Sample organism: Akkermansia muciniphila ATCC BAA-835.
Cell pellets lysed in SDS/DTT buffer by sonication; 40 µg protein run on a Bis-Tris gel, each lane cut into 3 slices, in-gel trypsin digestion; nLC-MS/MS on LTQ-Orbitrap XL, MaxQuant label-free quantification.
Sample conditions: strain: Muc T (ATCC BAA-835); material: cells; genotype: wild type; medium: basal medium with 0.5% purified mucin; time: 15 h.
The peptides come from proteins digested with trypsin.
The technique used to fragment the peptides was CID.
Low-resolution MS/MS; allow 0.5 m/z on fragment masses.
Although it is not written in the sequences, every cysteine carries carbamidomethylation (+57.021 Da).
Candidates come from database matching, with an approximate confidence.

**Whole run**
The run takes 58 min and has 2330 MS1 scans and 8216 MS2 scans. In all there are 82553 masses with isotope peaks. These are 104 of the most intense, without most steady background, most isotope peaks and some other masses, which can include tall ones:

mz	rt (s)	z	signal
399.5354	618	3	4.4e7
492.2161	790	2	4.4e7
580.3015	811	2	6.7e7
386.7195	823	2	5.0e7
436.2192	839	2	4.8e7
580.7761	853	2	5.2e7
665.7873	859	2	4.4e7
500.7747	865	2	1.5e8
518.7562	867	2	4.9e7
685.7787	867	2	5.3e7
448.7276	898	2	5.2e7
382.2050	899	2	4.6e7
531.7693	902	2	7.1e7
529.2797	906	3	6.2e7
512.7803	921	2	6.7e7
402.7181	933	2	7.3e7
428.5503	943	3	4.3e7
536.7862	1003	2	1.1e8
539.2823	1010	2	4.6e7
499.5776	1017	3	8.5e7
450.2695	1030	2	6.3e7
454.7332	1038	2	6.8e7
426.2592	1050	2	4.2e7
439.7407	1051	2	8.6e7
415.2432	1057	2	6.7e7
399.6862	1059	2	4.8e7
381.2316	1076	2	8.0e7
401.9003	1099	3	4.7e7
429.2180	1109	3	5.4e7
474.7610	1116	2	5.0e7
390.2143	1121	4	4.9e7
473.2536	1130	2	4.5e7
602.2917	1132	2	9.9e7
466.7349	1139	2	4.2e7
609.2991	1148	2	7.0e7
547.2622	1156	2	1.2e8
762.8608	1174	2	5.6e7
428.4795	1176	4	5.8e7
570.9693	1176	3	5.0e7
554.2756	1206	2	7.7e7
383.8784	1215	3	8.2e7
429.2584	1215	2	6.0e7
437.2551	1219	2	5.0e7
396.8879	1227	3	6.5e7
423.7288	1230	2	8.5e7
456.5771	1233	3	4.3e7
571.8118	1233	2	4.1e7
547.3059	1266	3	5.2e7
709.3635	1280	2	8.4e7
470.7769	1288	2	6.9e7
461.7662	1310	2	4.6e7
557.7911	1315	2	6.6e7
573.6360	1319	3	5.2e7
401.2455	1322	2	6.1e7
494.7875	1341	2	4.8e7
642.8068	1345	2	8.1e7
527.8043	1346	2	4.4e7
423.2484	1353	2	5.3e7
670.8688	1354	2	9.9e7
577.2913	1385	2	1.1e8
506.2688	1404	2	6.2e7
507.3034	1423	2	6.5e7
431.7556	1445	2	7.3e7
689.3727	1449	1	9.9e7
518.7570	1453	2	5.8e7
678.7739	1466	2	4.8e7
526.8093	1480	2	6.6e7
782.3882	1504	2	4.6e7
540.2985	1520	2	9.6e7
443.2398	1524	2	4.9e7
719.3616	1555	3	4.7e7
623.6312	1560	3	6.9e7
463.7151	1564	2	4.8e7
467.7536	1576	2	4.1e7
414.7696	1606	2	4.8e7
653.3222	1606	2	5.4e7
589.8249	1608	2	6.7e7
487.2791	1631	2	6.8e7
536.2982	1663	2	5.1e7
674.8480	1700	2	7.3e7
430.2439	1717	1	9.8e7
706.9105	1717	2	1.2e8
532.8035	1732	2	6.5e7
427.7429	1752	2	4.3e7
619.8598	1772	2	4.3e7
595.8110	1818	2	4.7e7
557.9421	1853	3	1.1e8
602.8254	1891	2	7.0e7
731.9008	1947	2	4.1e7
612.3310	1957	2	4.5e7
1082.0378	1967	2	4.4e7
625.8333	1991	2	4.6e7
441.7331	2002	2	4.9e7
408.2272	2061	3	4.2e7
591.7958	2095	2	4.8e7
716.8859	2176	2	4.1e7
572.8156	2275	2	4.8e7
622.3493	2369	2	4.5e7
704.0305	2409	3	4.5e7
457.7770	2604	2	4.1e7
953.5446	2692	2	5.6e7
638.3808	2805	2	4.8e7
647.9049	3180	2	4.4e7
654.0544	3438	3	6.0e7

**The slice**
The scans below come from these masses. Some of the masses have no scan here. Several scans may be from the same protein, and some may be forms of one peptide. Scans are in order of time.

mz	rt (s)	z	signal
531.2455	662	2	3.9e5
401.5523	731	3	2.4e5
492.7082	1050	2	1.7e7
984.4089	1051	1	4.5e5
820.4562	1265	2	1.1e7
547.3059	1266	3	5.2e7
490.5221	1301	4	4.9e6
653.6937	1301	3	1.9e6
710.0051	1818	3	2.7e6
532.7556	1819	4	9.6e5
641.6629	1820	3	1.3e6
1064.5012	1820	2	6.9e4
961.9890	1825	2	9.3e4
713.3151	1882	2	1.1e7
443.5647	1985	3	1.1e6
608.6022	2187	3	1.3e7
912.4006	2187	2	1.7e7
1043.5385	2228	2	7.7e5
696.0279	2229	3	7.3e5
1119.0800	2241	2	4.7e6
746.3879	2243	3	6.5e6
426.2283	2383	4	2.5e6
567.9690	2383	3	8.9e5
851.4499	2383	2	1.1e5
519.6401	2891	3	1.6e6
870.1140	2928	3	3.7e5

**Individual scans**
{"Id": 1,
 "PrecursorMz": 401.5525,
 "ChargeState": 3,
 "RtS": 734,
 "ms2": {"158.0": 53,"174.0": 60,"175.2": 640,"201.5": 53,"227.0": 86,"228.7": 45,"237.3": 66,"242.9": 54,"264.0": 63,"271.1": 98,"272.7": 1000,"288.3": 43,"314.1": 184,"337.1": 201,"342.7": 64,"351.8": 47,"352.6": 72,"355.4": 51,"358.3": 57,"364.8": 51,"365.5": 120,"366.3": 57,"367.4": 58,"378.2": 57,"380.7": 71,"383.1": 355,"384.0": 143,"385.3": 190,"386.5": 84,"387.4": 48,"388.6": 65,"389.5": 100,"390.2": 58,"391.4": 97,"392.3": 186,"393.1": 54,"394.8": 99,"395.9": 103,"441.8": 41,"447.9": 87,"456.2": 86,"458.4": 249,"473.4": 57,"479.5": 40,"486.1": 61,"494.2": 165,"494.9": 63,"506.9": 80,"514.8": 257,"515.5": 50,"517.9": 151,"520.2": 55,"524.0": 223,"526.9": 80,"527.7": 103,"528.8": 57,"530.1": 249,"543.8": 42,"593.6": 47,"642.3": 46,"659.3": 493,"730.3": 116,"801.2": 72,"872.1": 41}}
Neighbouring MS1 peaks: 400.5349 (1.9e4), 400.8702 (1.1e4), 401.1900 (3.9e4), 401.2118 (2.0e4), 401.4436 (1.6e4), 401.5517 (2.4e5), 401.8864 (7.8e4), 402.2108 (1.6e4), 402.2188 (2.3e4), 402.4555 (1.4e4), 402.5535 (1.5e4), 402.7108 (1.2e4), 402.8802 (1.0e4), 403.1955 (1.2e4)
Fragment matches: 158.0 = y1-NH3, 175.2 = y1, 271.1 = b2-NH3, 272.7 = y5²⁺, 288.3 = b2, 314.1 = y2-NH3, 337.1 = y6²⁺, 365.5 = b6²⁺, 383.1 = b3-H2O, 385.3 = y3-NH3, 392.3 = b7-H2O²⁺, 395.9 = prec-H2O³⁺, 456.2 = y4-NH3, 458.4 = y8²⁺, 473.4 = y4, 514.8 = b9²⁺, 659.3 = b5, 730.3 = b6
Peptide: MRIEEAAARR
Posterior probability: 99%
From: methylmalonyl-CoA mutase (Amuc_1983, B2UNS8)

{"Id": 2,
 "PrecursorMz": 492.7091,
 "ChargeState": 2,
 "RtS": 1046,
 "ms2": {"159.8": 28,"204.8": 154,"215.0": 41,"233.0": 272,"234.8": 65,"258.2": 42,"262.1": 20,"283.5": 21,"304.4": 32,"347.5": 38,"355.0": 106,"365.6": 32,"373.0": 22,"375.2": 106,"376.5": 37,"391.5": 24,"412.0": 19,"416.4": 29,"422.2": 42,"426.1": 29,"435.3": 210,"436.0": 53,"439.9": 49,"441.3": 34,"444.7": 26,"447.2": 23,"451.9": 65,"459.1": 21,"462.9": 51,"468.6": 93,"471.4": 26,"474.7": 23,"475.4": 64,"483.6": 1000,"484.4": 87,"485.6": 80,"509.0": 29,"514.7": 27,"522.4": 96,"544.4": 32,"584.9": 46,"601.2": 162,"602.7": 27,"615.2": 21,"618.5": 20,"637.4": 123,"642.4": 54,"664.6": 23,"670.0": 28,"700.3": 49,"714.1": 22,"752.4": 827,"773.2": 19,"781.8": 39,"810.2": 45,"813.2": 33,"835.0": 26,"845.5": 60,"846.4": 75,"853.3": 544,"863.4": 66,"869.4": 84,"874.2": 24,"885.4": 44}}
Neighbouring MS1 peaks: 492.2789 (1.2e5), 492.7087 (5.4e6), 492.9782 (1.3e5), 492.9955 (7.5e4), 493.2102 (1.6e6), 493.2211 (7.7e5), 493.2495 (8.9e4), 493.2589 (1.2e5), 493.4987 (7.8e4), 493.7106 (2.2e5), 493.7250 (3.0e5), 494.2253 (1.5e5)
Fragment matches: 233.0 = b2, 375.2 = y3, 483.6 = prec-H2O²⁺, 522.4 = y4, 637.4 = y5, 752.4 = y6, 810.2 = b7, 853.3 = y7
Peptide: MTDDFAER
Posterior probability: 99%
From: methylmalonyl-CoA mutase (Amuc_1983, B2UNS8)

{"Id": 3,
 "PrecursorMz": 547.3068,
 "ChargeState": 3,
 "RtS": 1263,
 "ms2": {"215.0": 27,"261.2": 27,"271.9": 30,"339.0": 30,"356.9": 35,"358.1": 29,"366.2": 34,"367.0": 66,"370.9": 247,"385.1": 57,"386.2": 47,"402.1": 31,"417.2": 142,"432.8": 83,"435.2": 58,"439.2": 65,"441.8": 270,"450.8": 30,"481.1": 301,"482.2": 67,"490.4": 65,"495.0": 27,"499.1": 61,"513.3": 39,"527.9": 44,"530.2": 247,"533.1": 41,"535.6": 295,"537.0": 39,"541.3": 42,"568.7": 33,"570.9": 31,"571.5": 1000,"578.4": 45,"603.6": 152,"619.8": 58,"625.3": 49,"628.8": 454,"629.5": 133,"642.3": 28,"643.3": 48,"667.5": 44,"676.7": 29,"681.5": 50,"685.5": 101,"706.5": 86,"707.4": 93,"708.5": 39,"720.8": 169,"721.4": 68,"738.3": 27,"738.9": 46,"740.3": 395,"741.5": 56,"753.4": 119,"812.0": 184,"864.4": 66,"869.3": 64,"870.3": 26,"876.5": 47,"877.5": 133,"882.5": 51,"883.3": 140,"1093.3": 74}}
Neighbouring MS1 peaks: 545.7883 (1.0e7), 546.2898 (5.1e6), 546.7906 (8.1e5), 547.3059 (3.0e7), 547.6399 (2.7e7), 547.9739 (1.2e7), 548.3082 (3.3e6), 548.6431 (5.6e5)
Fragment matches: 261.2 = y2, 366.2 = b4-H2O, 370.9 = y7²⁺, 417.2 = y4, 435.2 = y8²⁺, 441.8 = b9-H2O²⁺, 450.8 = b9²⁺, 481.1 = y14³⁺ or b5-H2O, 527.9 = y10²⁺, 530.2 = y5, 571.5 = y11²⁺, 628.8 = y12²⁺, 685.5 = y13²⁺, 720.8 = y14²⁺, 740.3 = y7, 753.4 = b8-H2O, 869.3 = y8, 870.3 = y8 13C
Peptide: QAAIDSGKEPIIGVNK
Posterior probability: 99%
From: methylmalonyl-CoA mutase (Amuc_1983, B2UNS8)

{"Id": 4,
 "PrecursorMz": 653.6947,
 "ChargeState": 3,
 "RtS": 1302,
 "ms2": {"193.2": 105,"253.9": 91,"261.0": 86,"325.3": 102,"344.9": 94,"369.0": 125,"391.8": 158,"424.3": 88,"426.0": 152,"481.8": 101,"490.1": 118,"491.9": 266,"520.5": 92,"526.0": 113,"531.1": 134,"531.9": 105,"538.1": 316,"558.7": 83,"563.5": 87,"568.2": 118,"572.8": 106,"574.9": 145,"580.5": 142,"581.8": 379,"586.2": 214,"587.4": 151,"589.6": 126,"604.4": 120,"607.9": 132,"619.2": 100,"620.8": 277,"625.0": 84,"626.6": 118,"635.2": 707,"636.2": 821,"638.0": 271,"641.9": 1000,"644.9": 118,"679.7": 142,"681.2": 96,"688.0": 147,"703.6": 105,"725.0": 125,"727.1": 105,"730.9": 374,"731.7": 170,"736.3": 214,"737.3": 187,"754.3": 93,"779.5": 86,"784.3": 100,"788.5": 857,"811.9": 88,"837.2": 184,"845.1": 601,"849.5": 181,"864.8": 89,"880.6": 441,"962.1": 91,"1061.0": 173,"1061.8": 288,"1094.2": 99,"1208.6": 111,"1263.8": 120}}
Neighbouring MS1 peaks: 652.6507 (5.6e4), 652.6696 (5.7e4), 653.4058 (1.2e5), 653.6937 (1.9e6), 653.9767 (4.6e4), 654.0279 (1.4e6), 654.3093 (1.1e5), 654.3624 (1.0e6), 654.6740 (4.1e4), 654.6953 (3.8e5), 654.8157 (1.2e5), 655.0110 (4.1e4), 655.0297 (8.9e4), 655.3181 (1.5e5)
Against scan 3, this peptide measures about 319.16 Da heavier. Moved by the same mass, divided by the ion's charge: that scan's y4 to 736.3 (y6 here), y5 to 849.5 (y7 here), y11²⁺ to 730.9 (y13²⁺ here), y12²⁺ to 788.5 (y14²⁺ here), y13²⁺ to 845.1 (y15²⁺ here).
Fragment matches: 526.0 = y14³⁺, 568.2 = b6-H2O, 586.2 = b6, 730.9 = y13²⁺, 736.3 = y6, 754.3 = b8-NH3, 788.5 = y14²⁺, 811.9 = b16²⁺, 845.1 = y15²⁺, 849.5 = y7, 880.6 = y16²⁺
Peptide: QAAIDSGKEPIIGVNKYR
Posterior probability: 99%
From: methylmalonyl-CoA mutase (Amuc_1983, B2UNS8)

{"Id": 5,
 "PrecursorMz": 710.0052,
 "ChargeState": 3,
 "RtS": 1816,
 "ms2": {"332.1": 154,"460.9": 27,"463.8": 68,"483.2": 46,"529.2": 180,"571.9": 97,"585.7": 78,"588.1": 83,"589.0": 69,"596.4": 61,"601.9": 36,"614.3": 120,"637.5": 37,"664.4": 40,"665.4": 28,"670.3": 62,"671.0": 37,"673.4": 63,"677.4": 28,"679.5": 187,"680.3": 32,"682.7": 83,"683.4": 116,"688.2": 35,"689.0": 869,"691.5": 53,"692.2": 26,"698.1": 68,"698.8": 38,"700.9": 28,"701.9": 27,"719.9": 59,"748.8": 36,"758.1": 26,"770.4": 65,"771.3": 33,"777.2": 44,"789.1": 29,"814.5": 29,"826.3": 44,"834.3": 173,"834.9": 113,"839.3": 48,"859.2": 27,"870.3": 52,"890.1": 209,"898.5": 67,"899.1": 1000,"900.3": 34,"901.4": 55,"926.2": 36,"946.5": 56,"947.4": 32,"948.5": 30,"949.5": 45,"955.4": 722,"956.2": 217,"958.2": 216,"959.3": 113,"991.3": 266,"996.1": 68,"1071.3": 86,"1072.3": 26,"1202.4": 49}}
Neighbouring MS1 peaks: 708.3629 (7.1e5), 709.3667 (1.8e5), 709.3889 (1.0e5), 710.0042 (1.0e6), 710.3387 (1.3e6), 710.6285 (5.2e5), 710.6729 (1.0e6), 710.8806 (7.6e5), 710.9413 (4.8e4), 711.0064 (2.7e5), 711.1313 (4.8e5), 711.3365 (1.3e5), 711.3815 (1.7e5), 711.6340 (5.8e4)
Fragment matches: 332.1 = b3, 483.2 = y5, 529.2 = b9²⁺, 585.7 = b10²⁺, 601.9 = y12²⁺, 614.3 = b11²⁺, 670.3 = y13²⁺, 679.5 = b12²⁺, 683.4 = y7, 719.9 = y14²⁺, 770.4 = y8, 777.2 = y15²⁺, 789.1 = b7, 834.3 = y16²⁺, 890.1 = y17-H2O²⁺ or y17-NH3²⁺, 899.1 = y17²⁺, 901.4 = y9, 926.2 = b8, 955.4 = y18²⁺, 958.2 = y10, 959.3 = y10 13C, 991.3 = b19²⁺ or y19²⁺, 1071.3 = y11, 1072.3 = y11 13C, 1202.4 = y12
Peptide: M[Oxidation]AIENDVHMIGMSSLAAGHK
Posterior probability: 99%
From: methylmalonyl-CoA mutase (Amuc_1983, B2UNS8)

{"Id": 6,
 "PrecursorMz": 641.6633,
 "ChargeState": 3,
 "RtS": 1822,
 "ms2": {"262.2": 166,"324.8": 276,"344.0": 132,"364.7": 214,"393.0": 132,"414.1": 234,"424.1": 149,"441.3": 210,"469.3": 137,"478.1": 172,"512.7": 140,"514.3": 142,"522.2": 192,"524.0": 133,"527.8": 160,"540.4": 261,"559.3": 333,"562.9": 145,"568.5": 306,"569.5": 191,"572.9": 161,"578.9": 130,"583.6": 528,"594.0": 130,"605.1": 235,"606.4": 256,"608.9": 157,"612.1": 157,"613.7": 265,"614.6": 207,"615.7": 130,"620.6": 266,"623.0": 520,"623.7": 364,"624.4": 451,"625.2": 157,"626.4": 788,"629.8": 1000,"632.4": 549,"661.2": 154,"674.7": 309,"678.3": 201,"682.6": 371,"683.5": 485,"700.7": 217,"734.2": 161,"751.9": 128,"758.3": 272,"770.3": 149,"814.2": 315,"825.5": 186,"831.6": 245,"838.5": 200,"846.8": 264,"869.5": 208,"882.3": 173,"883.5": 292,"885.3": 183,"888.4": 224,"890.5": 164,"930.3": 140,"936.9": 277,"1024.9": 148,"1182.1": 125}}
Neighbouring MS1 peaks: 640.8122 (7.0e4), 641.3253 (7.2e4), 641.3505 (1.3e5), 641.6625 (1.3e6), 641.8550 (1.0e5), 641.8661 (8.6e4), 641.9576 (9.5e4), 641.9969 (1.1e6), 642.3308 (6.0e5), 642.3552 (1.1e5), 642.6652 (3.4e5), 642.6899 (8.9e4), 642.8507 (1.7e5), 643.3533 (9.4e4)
Fragment matches: 262.2 = y2, 559.3 = y5, 626.4 = b13²⁺, 678.3 = b7, 682.6 = b14²⁺, 825.5 = b8, 831.6 = b17²⁺, 869.5 = y8-H2O, 882.3 = b9
Peptide: EHGAVAIFGPGTNIPEASR
Posterior probability: 90%
From: methylmalonyl-CoA mutase (Amuc_1983, B2UNS8)

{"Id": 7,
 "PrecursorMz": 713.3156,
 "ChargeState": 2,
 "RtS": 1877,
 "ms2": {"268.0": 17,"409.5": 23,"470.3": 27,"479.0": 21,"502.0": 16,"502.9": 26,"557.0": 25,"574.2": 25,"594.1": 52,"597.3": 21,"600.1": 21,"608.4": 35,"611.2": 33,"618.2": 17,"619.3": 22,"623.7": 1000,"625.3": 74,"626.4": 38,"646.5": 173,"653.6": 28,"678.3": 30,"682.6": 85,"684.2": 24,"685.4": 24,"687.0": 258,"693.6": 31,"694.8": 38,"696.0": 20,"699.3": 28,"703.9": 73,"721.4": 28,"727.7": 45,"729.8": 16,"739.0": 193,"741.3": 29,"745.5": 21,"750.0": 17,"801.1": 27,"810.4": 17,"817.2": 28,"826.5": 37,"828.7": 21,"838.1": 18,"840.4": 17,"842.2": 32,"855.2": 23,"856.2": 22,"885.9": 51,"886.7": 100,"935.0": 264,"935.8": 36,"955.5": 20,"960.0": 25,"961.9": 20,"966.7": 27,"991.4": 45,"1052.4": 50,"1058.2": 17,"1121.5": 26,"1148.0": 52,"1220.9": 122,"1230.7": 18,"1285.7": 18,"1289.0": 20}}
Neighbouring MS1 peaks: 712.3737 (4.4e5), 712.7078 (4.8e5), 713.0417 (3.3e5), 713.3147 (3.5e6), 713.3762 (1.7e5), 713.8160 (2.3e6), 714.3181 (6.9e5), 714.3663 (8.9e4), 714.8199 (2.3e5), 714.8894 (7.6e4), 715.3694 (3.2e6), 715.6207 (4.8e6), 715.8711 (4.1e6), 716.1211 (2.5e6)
Fragment matches: 479.0 = y4-NH3, 574.2 = b5, 687.0 = b6, 739.0 = y6, 801.1 = b7, 1052.4 = y9, 1058.2 = b9
Peptide: EIMEALNEQYAD
Posterior probability: 99%
From: methylmalonyl-CoA mutase (Amuc_1983, B2UNS8)

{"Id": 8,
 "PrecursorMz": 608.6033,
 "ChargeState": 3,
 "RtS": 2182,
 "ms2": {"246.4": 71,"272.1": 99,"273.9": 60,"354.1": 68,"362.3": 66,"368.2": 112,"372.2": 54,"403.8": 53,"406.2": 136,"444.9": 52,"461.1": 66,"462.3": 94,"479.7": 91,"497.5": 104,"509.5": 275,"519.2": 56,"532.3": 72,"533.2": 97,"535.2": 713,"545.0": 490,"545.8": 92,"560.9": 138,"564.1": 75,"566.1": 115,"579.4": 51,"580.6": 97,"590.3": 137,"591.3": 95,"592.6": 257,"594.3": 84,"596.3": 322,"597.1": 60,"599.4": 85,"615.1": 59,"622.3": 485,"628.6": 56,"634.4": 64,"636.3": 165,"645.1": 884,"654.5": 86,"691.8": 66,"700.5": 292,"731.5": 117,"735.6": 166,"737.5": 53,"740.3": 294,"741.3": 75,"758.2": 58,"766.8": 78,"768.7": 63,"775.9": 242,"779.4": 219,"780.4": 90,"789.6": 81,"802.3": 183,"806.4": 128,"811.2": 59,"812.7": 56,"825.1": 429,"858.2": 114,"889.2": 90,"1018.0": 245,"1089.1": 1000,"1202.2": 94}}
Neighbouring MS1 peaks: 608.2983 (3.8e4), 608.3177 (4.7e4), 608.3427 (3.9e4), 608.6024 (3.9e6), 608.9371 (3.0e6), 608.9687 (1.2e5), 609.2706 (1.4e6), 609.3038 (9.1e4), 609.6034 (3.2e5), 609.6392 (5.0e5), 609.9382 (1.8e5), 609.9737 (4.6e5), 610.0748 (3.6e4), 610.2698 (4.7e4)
Fragment matches: 273.9 = b3, 368.2 = y6²⁺, 403.8 = y7²⁺, 406.2 = y3, 535.2 = y4, 545.0 = b11²⁺, 622.3 = y5, 634.4 = b6, 636.3 = b13-H2O²⁺, 645.1 = b13²⁺, 731.5 = y13-H2O²⁺, 740.3 = y13²⁺, 758.2 = b8-H2O, 766.8 = y14-H2O²⁺, 775.9 = y14²⁺, 806.4 = y7, 825.1 = b16²⁺, 889.2 = b9
Peptide: DSAACEAALEALSECAR
Posterior probability: 99%
From: methylmalonyl-CoA mutase (Amuc_1983, B2UNS8)

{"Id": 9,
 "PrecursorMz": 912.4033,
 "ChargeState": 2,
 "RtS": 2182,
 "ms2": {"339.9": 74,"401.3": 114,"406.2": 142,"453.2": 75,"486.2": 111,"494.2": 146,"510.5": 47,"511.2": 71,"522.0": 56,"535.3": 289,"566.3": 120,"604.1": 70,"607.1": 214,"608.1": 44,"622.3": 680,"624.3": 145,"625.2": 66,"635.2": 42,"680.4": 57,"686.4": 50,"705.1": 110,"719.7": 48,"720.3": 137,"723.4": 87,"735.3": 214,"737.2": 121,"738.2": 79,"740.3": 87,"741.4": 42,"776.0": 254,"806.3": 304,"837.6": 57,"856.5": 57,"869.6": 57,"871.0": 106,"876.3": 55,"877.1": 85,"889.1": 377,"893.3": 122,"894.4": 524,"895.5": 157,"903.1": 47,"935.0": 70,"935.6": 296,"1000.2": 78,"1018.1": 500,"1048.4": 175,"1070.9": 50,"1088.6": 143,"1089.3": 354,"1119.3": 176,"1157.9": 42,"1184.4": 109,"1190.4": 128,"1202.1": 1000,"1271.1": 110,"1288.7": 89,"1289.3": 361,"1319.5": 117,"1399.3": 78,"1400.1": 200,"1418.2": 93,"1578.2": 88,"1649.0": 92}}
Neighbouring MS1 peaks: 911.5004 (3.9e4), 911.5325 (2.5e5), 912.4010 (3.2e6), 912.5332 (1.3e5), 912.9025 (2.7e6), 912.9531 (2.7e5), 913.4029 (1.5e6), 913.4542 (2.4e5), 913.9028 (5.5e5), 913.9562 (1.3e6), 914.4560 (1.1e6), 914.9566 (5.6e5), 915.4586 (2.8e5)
The same neutral mass as scan 8, at another charge and at about the same time. Recurring here: that scan's b9, y3, y4, y5, y7 and y13²⁺.
Fragment matches: 406.2 = y3, 535.3 = y4, 604.1 = y5-H2O, 622.3 = y5, 705.1 = b7, 735.3 = y6, 740.3 = y13²⁺, 776.0 = b8 or y14²⁺, 806.3 = y7, 889.1 = b9, 1000.2 = b10-H2O, 1018.1 = b10, 1048.4 = y9, 1089.3 = b11, 1119.3 = y10, 1184.4 = b12-H2O, 1190.4 = y11, 1289.3 = b13, 1319.5 = y12
Peptide: DSAACEAALEALSECAR
Posterior probability: 99%
From: methylmalonyl-CoA mutase (Amuc_1983, B2UNS8)

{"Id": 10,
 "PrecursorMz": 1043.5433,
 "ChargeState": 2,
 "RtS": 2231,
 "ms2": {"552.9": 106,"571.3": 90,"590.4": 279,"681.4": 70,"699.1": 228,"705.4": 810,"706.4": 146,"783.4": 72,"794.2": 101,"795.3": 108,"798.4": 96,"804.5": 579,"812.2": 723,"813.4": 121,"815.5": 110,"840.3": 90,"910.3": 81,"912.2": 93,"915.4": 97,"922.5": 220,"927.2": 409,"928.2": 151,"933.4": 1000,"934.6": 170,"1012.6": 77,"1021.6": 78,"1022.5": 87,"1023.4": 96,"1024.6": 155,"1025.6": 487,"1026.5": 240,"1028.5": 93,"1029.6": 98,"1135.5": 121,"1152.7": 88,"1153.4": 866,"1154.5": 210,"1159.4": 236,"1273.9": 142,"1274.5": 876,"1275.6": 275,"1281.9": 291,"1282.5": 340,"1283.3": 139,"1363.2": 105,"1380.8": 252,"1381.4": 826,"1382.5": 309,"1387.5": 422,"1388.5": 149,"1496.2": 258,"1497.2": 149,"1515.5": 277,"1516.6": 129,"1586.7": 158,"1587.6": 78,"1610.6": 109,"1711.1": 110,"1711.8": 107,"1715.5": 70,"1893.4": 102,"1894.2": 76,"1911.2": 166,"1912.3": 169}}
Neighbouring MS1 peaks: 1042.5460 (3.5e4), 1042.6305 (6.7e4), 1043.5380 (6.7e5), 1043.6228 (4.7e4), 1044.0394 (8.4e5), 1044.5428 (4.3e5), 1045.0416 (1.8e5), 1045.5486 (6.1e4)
Fragment matches: 552.9 = b5-H2O, 571.3 = b5 or y10-H2O²⁺, 699.1 = b6, 705.4 = y6, 706.4 = y6 13C, 794.2 = b7-H2O, 795.3 = b7-NH3, 804.5 = y7, 812.2 = b7, 813.4 = b7 13C, 910.3 = b8-NH3, 922.5 = y16²⁺, 927.2 = b8, 928.2 = b8 13C, 933.4 = y8, 934.6 = y8 13C, 1012.6 = a9, 1023.4 = b9-NH3, 1135.5 = b10-H2O, 1153.4 = b10, 1154.5 = b10 13C, 1159.4 = y10, 1274.5 = y11, 1275.6 = y11 13C, 1282.5 = b11, 1283.3 = b11 13C, 1381.4 = b12, 1382.5 = b12 13C, 1387.5 = y12, 1388.5 = y12 13C, 1515.5 = y13, 1516.6 = y13 13C, 1586.7 = y14, 1587.6 = y14 13C, 1610.6 = b14, 1711.8 = b15, 1715.5 = y15
Peptide: LEQEAQIDILEVDNTTVR
Posterior probability: 99%
From: methylmalonyl-CoA mutase (Amuc_1983, B2UNS8)

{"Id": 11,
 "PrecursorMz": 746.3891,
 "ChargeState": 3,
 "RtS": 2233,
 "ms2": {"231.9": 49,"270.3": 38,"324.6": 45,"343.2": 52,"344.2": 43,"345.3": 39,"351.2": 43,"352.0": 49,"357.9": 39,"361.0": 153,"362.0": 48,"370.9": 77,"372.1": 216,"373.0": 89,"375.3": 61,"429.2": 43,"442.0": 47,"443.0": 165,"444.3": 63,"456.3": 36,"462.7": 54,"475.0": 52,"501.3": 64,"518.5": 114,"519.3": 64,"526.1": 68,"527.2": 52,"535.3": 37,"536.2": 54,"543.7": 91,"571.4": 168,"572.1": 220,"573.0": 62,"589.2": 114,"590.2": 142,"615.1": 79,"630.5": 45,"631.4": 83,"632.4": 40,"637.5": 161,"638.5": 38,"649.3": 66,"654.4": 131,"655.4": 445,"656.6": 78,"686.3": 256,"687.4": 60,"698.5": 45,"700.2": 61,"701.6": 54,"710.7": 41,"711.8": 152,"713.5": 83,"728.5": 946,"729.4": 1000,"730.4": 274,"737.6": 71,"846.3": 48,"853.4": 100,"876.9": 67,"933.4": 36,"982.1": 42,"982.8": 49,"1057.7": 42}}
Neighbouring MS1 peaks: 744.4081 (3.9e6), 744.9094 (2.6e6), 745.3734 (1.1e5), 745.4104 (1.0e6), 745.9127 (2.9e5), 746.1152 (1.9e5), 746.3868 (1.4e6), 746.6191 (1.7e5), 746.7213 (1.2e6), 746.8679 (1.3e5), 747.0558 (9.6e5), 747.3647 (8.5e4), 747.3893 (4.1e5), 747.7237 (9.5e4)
Fragment matches: 571.4 = y10²⁺, 631.4 = y5, 853.4 = b16²⁺, 933.4 = b9
Peptide: LITGVYAQSYGQDPLVEEVR
Posterior probability: 90%
From: methylmalonyl-CoA mutase (Amuc_1983, B2UNS8)

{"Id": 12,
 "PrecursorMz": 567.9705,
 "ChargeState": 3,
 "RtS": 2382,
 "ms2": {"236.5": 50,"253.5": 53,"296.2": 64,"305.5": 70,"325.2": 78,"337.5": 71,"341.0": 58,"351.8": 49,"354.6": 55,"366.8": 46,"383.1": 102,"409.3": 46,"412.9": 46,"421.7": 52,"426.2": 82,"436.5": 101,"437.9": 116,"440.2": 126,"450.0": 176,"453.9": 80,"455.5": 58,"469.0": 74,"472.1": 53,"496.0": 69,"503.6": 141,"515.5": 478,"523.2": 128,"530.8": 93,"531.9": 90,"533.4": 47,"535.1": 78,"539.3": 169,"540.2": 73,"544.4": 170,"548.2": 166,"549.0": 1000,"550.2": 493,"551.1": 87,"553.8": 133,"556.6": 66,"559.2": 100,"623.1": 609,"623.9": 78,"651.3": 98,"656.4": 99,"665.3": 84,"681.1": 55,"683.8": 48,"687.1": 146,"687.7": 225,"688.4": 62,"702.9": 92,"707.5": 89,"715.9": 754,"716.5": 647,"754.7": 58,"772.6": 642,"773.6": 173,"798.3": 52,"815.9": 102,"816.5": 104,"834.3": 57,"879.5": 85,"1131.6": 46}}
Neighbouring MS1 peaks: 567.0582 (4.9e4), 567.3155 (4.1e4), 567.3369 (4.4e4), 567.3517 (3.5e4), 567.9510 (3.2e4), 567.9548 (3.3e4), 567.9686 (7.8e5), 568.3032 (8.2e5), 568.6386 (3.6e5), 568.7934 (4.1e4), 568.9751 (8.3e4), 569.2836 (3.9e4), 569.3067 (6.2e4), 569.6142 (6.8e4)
Fragment matches: 440.2 = b5-H2O, 515.5 = y14³⁺, 523.2 = y9²⁺, 544.4 = y15³⁺, 623.1 = y11²⁺, 687.7 = y12²⁺, 715.9 = y13²⁺, 772.6 = y14²⁺, 798.3 = b9-H2O, 815.9 = y15²⁺, 1131.6 = y10
Peptide: ASLGEISSALEKHFGR
Posterior probability: 99%
From: methylmalonyl-CoA mutase (Amuc_1983, B2UNS8)

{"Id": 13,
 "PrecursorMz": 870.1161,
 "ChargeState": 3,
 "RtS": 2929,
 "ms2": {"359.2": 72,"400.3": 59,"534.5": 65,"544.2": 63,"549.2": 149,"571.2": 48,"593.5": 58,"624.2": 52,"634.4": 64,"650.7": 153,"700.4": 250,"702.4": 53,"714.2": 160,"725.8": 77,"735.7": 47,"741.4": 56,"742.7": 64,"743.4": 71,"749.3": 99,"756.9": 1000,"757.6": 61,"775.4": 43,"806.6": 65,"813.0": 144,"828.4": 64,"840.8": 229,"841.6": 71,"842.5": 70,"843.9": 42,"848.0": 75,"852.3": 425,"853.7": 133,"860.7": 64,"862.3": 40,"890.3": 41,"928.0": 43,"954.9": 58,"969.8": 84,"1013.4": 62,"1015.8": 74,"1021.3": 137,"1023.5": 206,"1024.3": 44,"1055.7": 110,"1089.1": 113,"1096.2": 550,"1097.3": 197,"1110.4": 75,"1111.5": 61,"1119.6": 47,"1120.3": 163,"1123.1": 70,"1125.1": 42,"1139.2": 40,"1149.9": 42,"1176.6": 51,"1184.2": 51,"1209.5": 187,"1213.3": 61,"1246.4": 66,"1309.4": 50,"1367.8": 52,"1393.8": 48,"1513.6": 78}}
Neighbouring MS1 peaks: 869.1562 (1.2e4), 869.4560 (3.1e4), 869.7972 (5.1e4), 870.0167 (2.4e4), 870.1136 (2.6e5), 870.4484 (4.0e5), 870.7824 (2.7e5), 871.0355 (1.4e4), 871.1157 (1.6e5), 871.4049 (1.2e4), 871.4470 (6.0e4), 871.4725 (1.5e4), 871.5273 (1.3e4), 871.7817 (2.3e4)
Fragment matches: 549.2 = y9²⁺, 650.7 = b12²⁺, 700.4 = b13²⁺, 756.9 = b14²⁺, 840.8 = b16²⁺, 1096.2 = y9, 1097.3 = y9 13C, 1209.5 = y10
Peptide: QGRPDILVFCGGVIPAQDYDFLK
Posterior probability: 90%
From: methylmalonyl-CoA mutase (Amuc_1983, B2UNS8)

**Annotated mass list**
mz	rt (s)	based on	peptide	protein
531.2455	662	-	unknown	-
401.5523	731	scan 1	MRIEEAAARR	methylmalonyl-CoA mutase (B2UNS8)
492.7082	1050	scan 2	MTDDFAER	methylmalonyl-CoA mutase (B2UNS8)
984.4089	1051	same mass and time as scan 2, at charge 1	MTDDFAER	methylmalonyl-CoA mutase (B2UNS8)
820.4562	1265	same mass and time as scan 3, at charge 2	QAAIDSGKEPIIGVNK	methylmalonyl-CoA mutase (B2UNS8)
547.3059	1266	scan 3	QAAIDSGKEPIIGVNK	methylmalonyl-CoA mutase (B2UNS8)
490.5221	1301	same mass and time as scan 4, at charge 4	QAAIDSGKEPIIGVNKYR	methylmalonyl-CoA mutase (B2UNS8)
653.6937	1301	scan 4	QAAIDSGKEPIIGVNKYR	methylmalonyl-CoA mutase (B2UNS8)
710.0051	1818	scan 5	M[Oxidation]AIENDVHMIGMSSLAAGHK	methylmalonyl-CoA mutase (B2UNS8)
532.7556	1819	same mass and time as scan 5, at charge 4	M[Oxidation]AIENDVHMIGMSSLAAGHK	methylmalonyl-CoA mutase (B2UNS8)
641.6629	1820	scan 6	EHGAVAIFGPGTNIPEASR	methylmalonyl-CoA mutase (B2UNS8)
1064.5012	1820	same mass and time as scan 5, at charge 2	M[Oxidation]AIENDVHMIGMSSLAAGHK	methylmalonyl-CoA mutase (B2UNS8)
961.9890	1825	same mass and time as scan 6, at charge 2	EHGAVAIFGPGTNIPEASR	methylmalonyl-CoA mutase (B2UNS8)
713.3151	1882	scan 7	EIMEALNEQYAD	methylmalonyl-CoA mutase (B2UNS8)
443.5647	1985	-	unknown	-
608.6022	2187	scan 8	DSAACEAALEALSECAR	methylmalonyl-CoA mutase (B2UNS8)
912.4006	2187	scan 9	DSAACEAALEALSECAR	methylmalonyl-CoA mutase (B2UNS8)
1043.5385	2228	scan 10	LEQEAQIDILEVDNTTVR	methylmalonyl-CoA mutase (B2UNS8)
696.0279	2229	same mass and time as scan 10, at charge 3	LEQEAQIDILEVDNTTVR	methylmalonyl-CoA mutase (B2UNS8)
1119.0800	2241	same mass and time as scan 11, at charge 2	LITGVYAQSYGQDPLVEEVR	methylmalonyl-CoA mutase (B2UNS8)
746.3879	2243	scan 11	LITGVYAQSYGQDPLVEEVR	methylmalonyl-CoA mutase (B2UNS8)
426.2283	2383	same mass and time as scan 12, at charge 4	ASLGEISSALEKHFGR	methylmalonyl-CoA mutase (B2UNS8)
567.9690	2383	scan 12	ASLGEISSALEKHFGR	methylmalonyl-CoA mutase (B2UNS8)
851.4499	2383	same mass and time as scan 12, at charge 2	ASLGEISSALEKHFGR	methylmalonyl-CoA mutase (B2UNS8)
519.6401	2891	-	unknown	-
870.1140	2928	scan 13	QGRPDILVFCGGVIPAQDYDFLK	methylmalonyl-CoA mutase (B2UNS8)

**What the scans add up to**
- Scans 1, 2, 3, 4, 5, 6, 7, 8, 9, 10, 11, 12 and 13: 12 peptides of methylmalonyl-CoA mutase (Amuc_1983, B2UNS8). These scans cover residues 435-480, 495-511, 529-544, 551-570, 572-579, 629-648 and 661-714 of its 714 residues.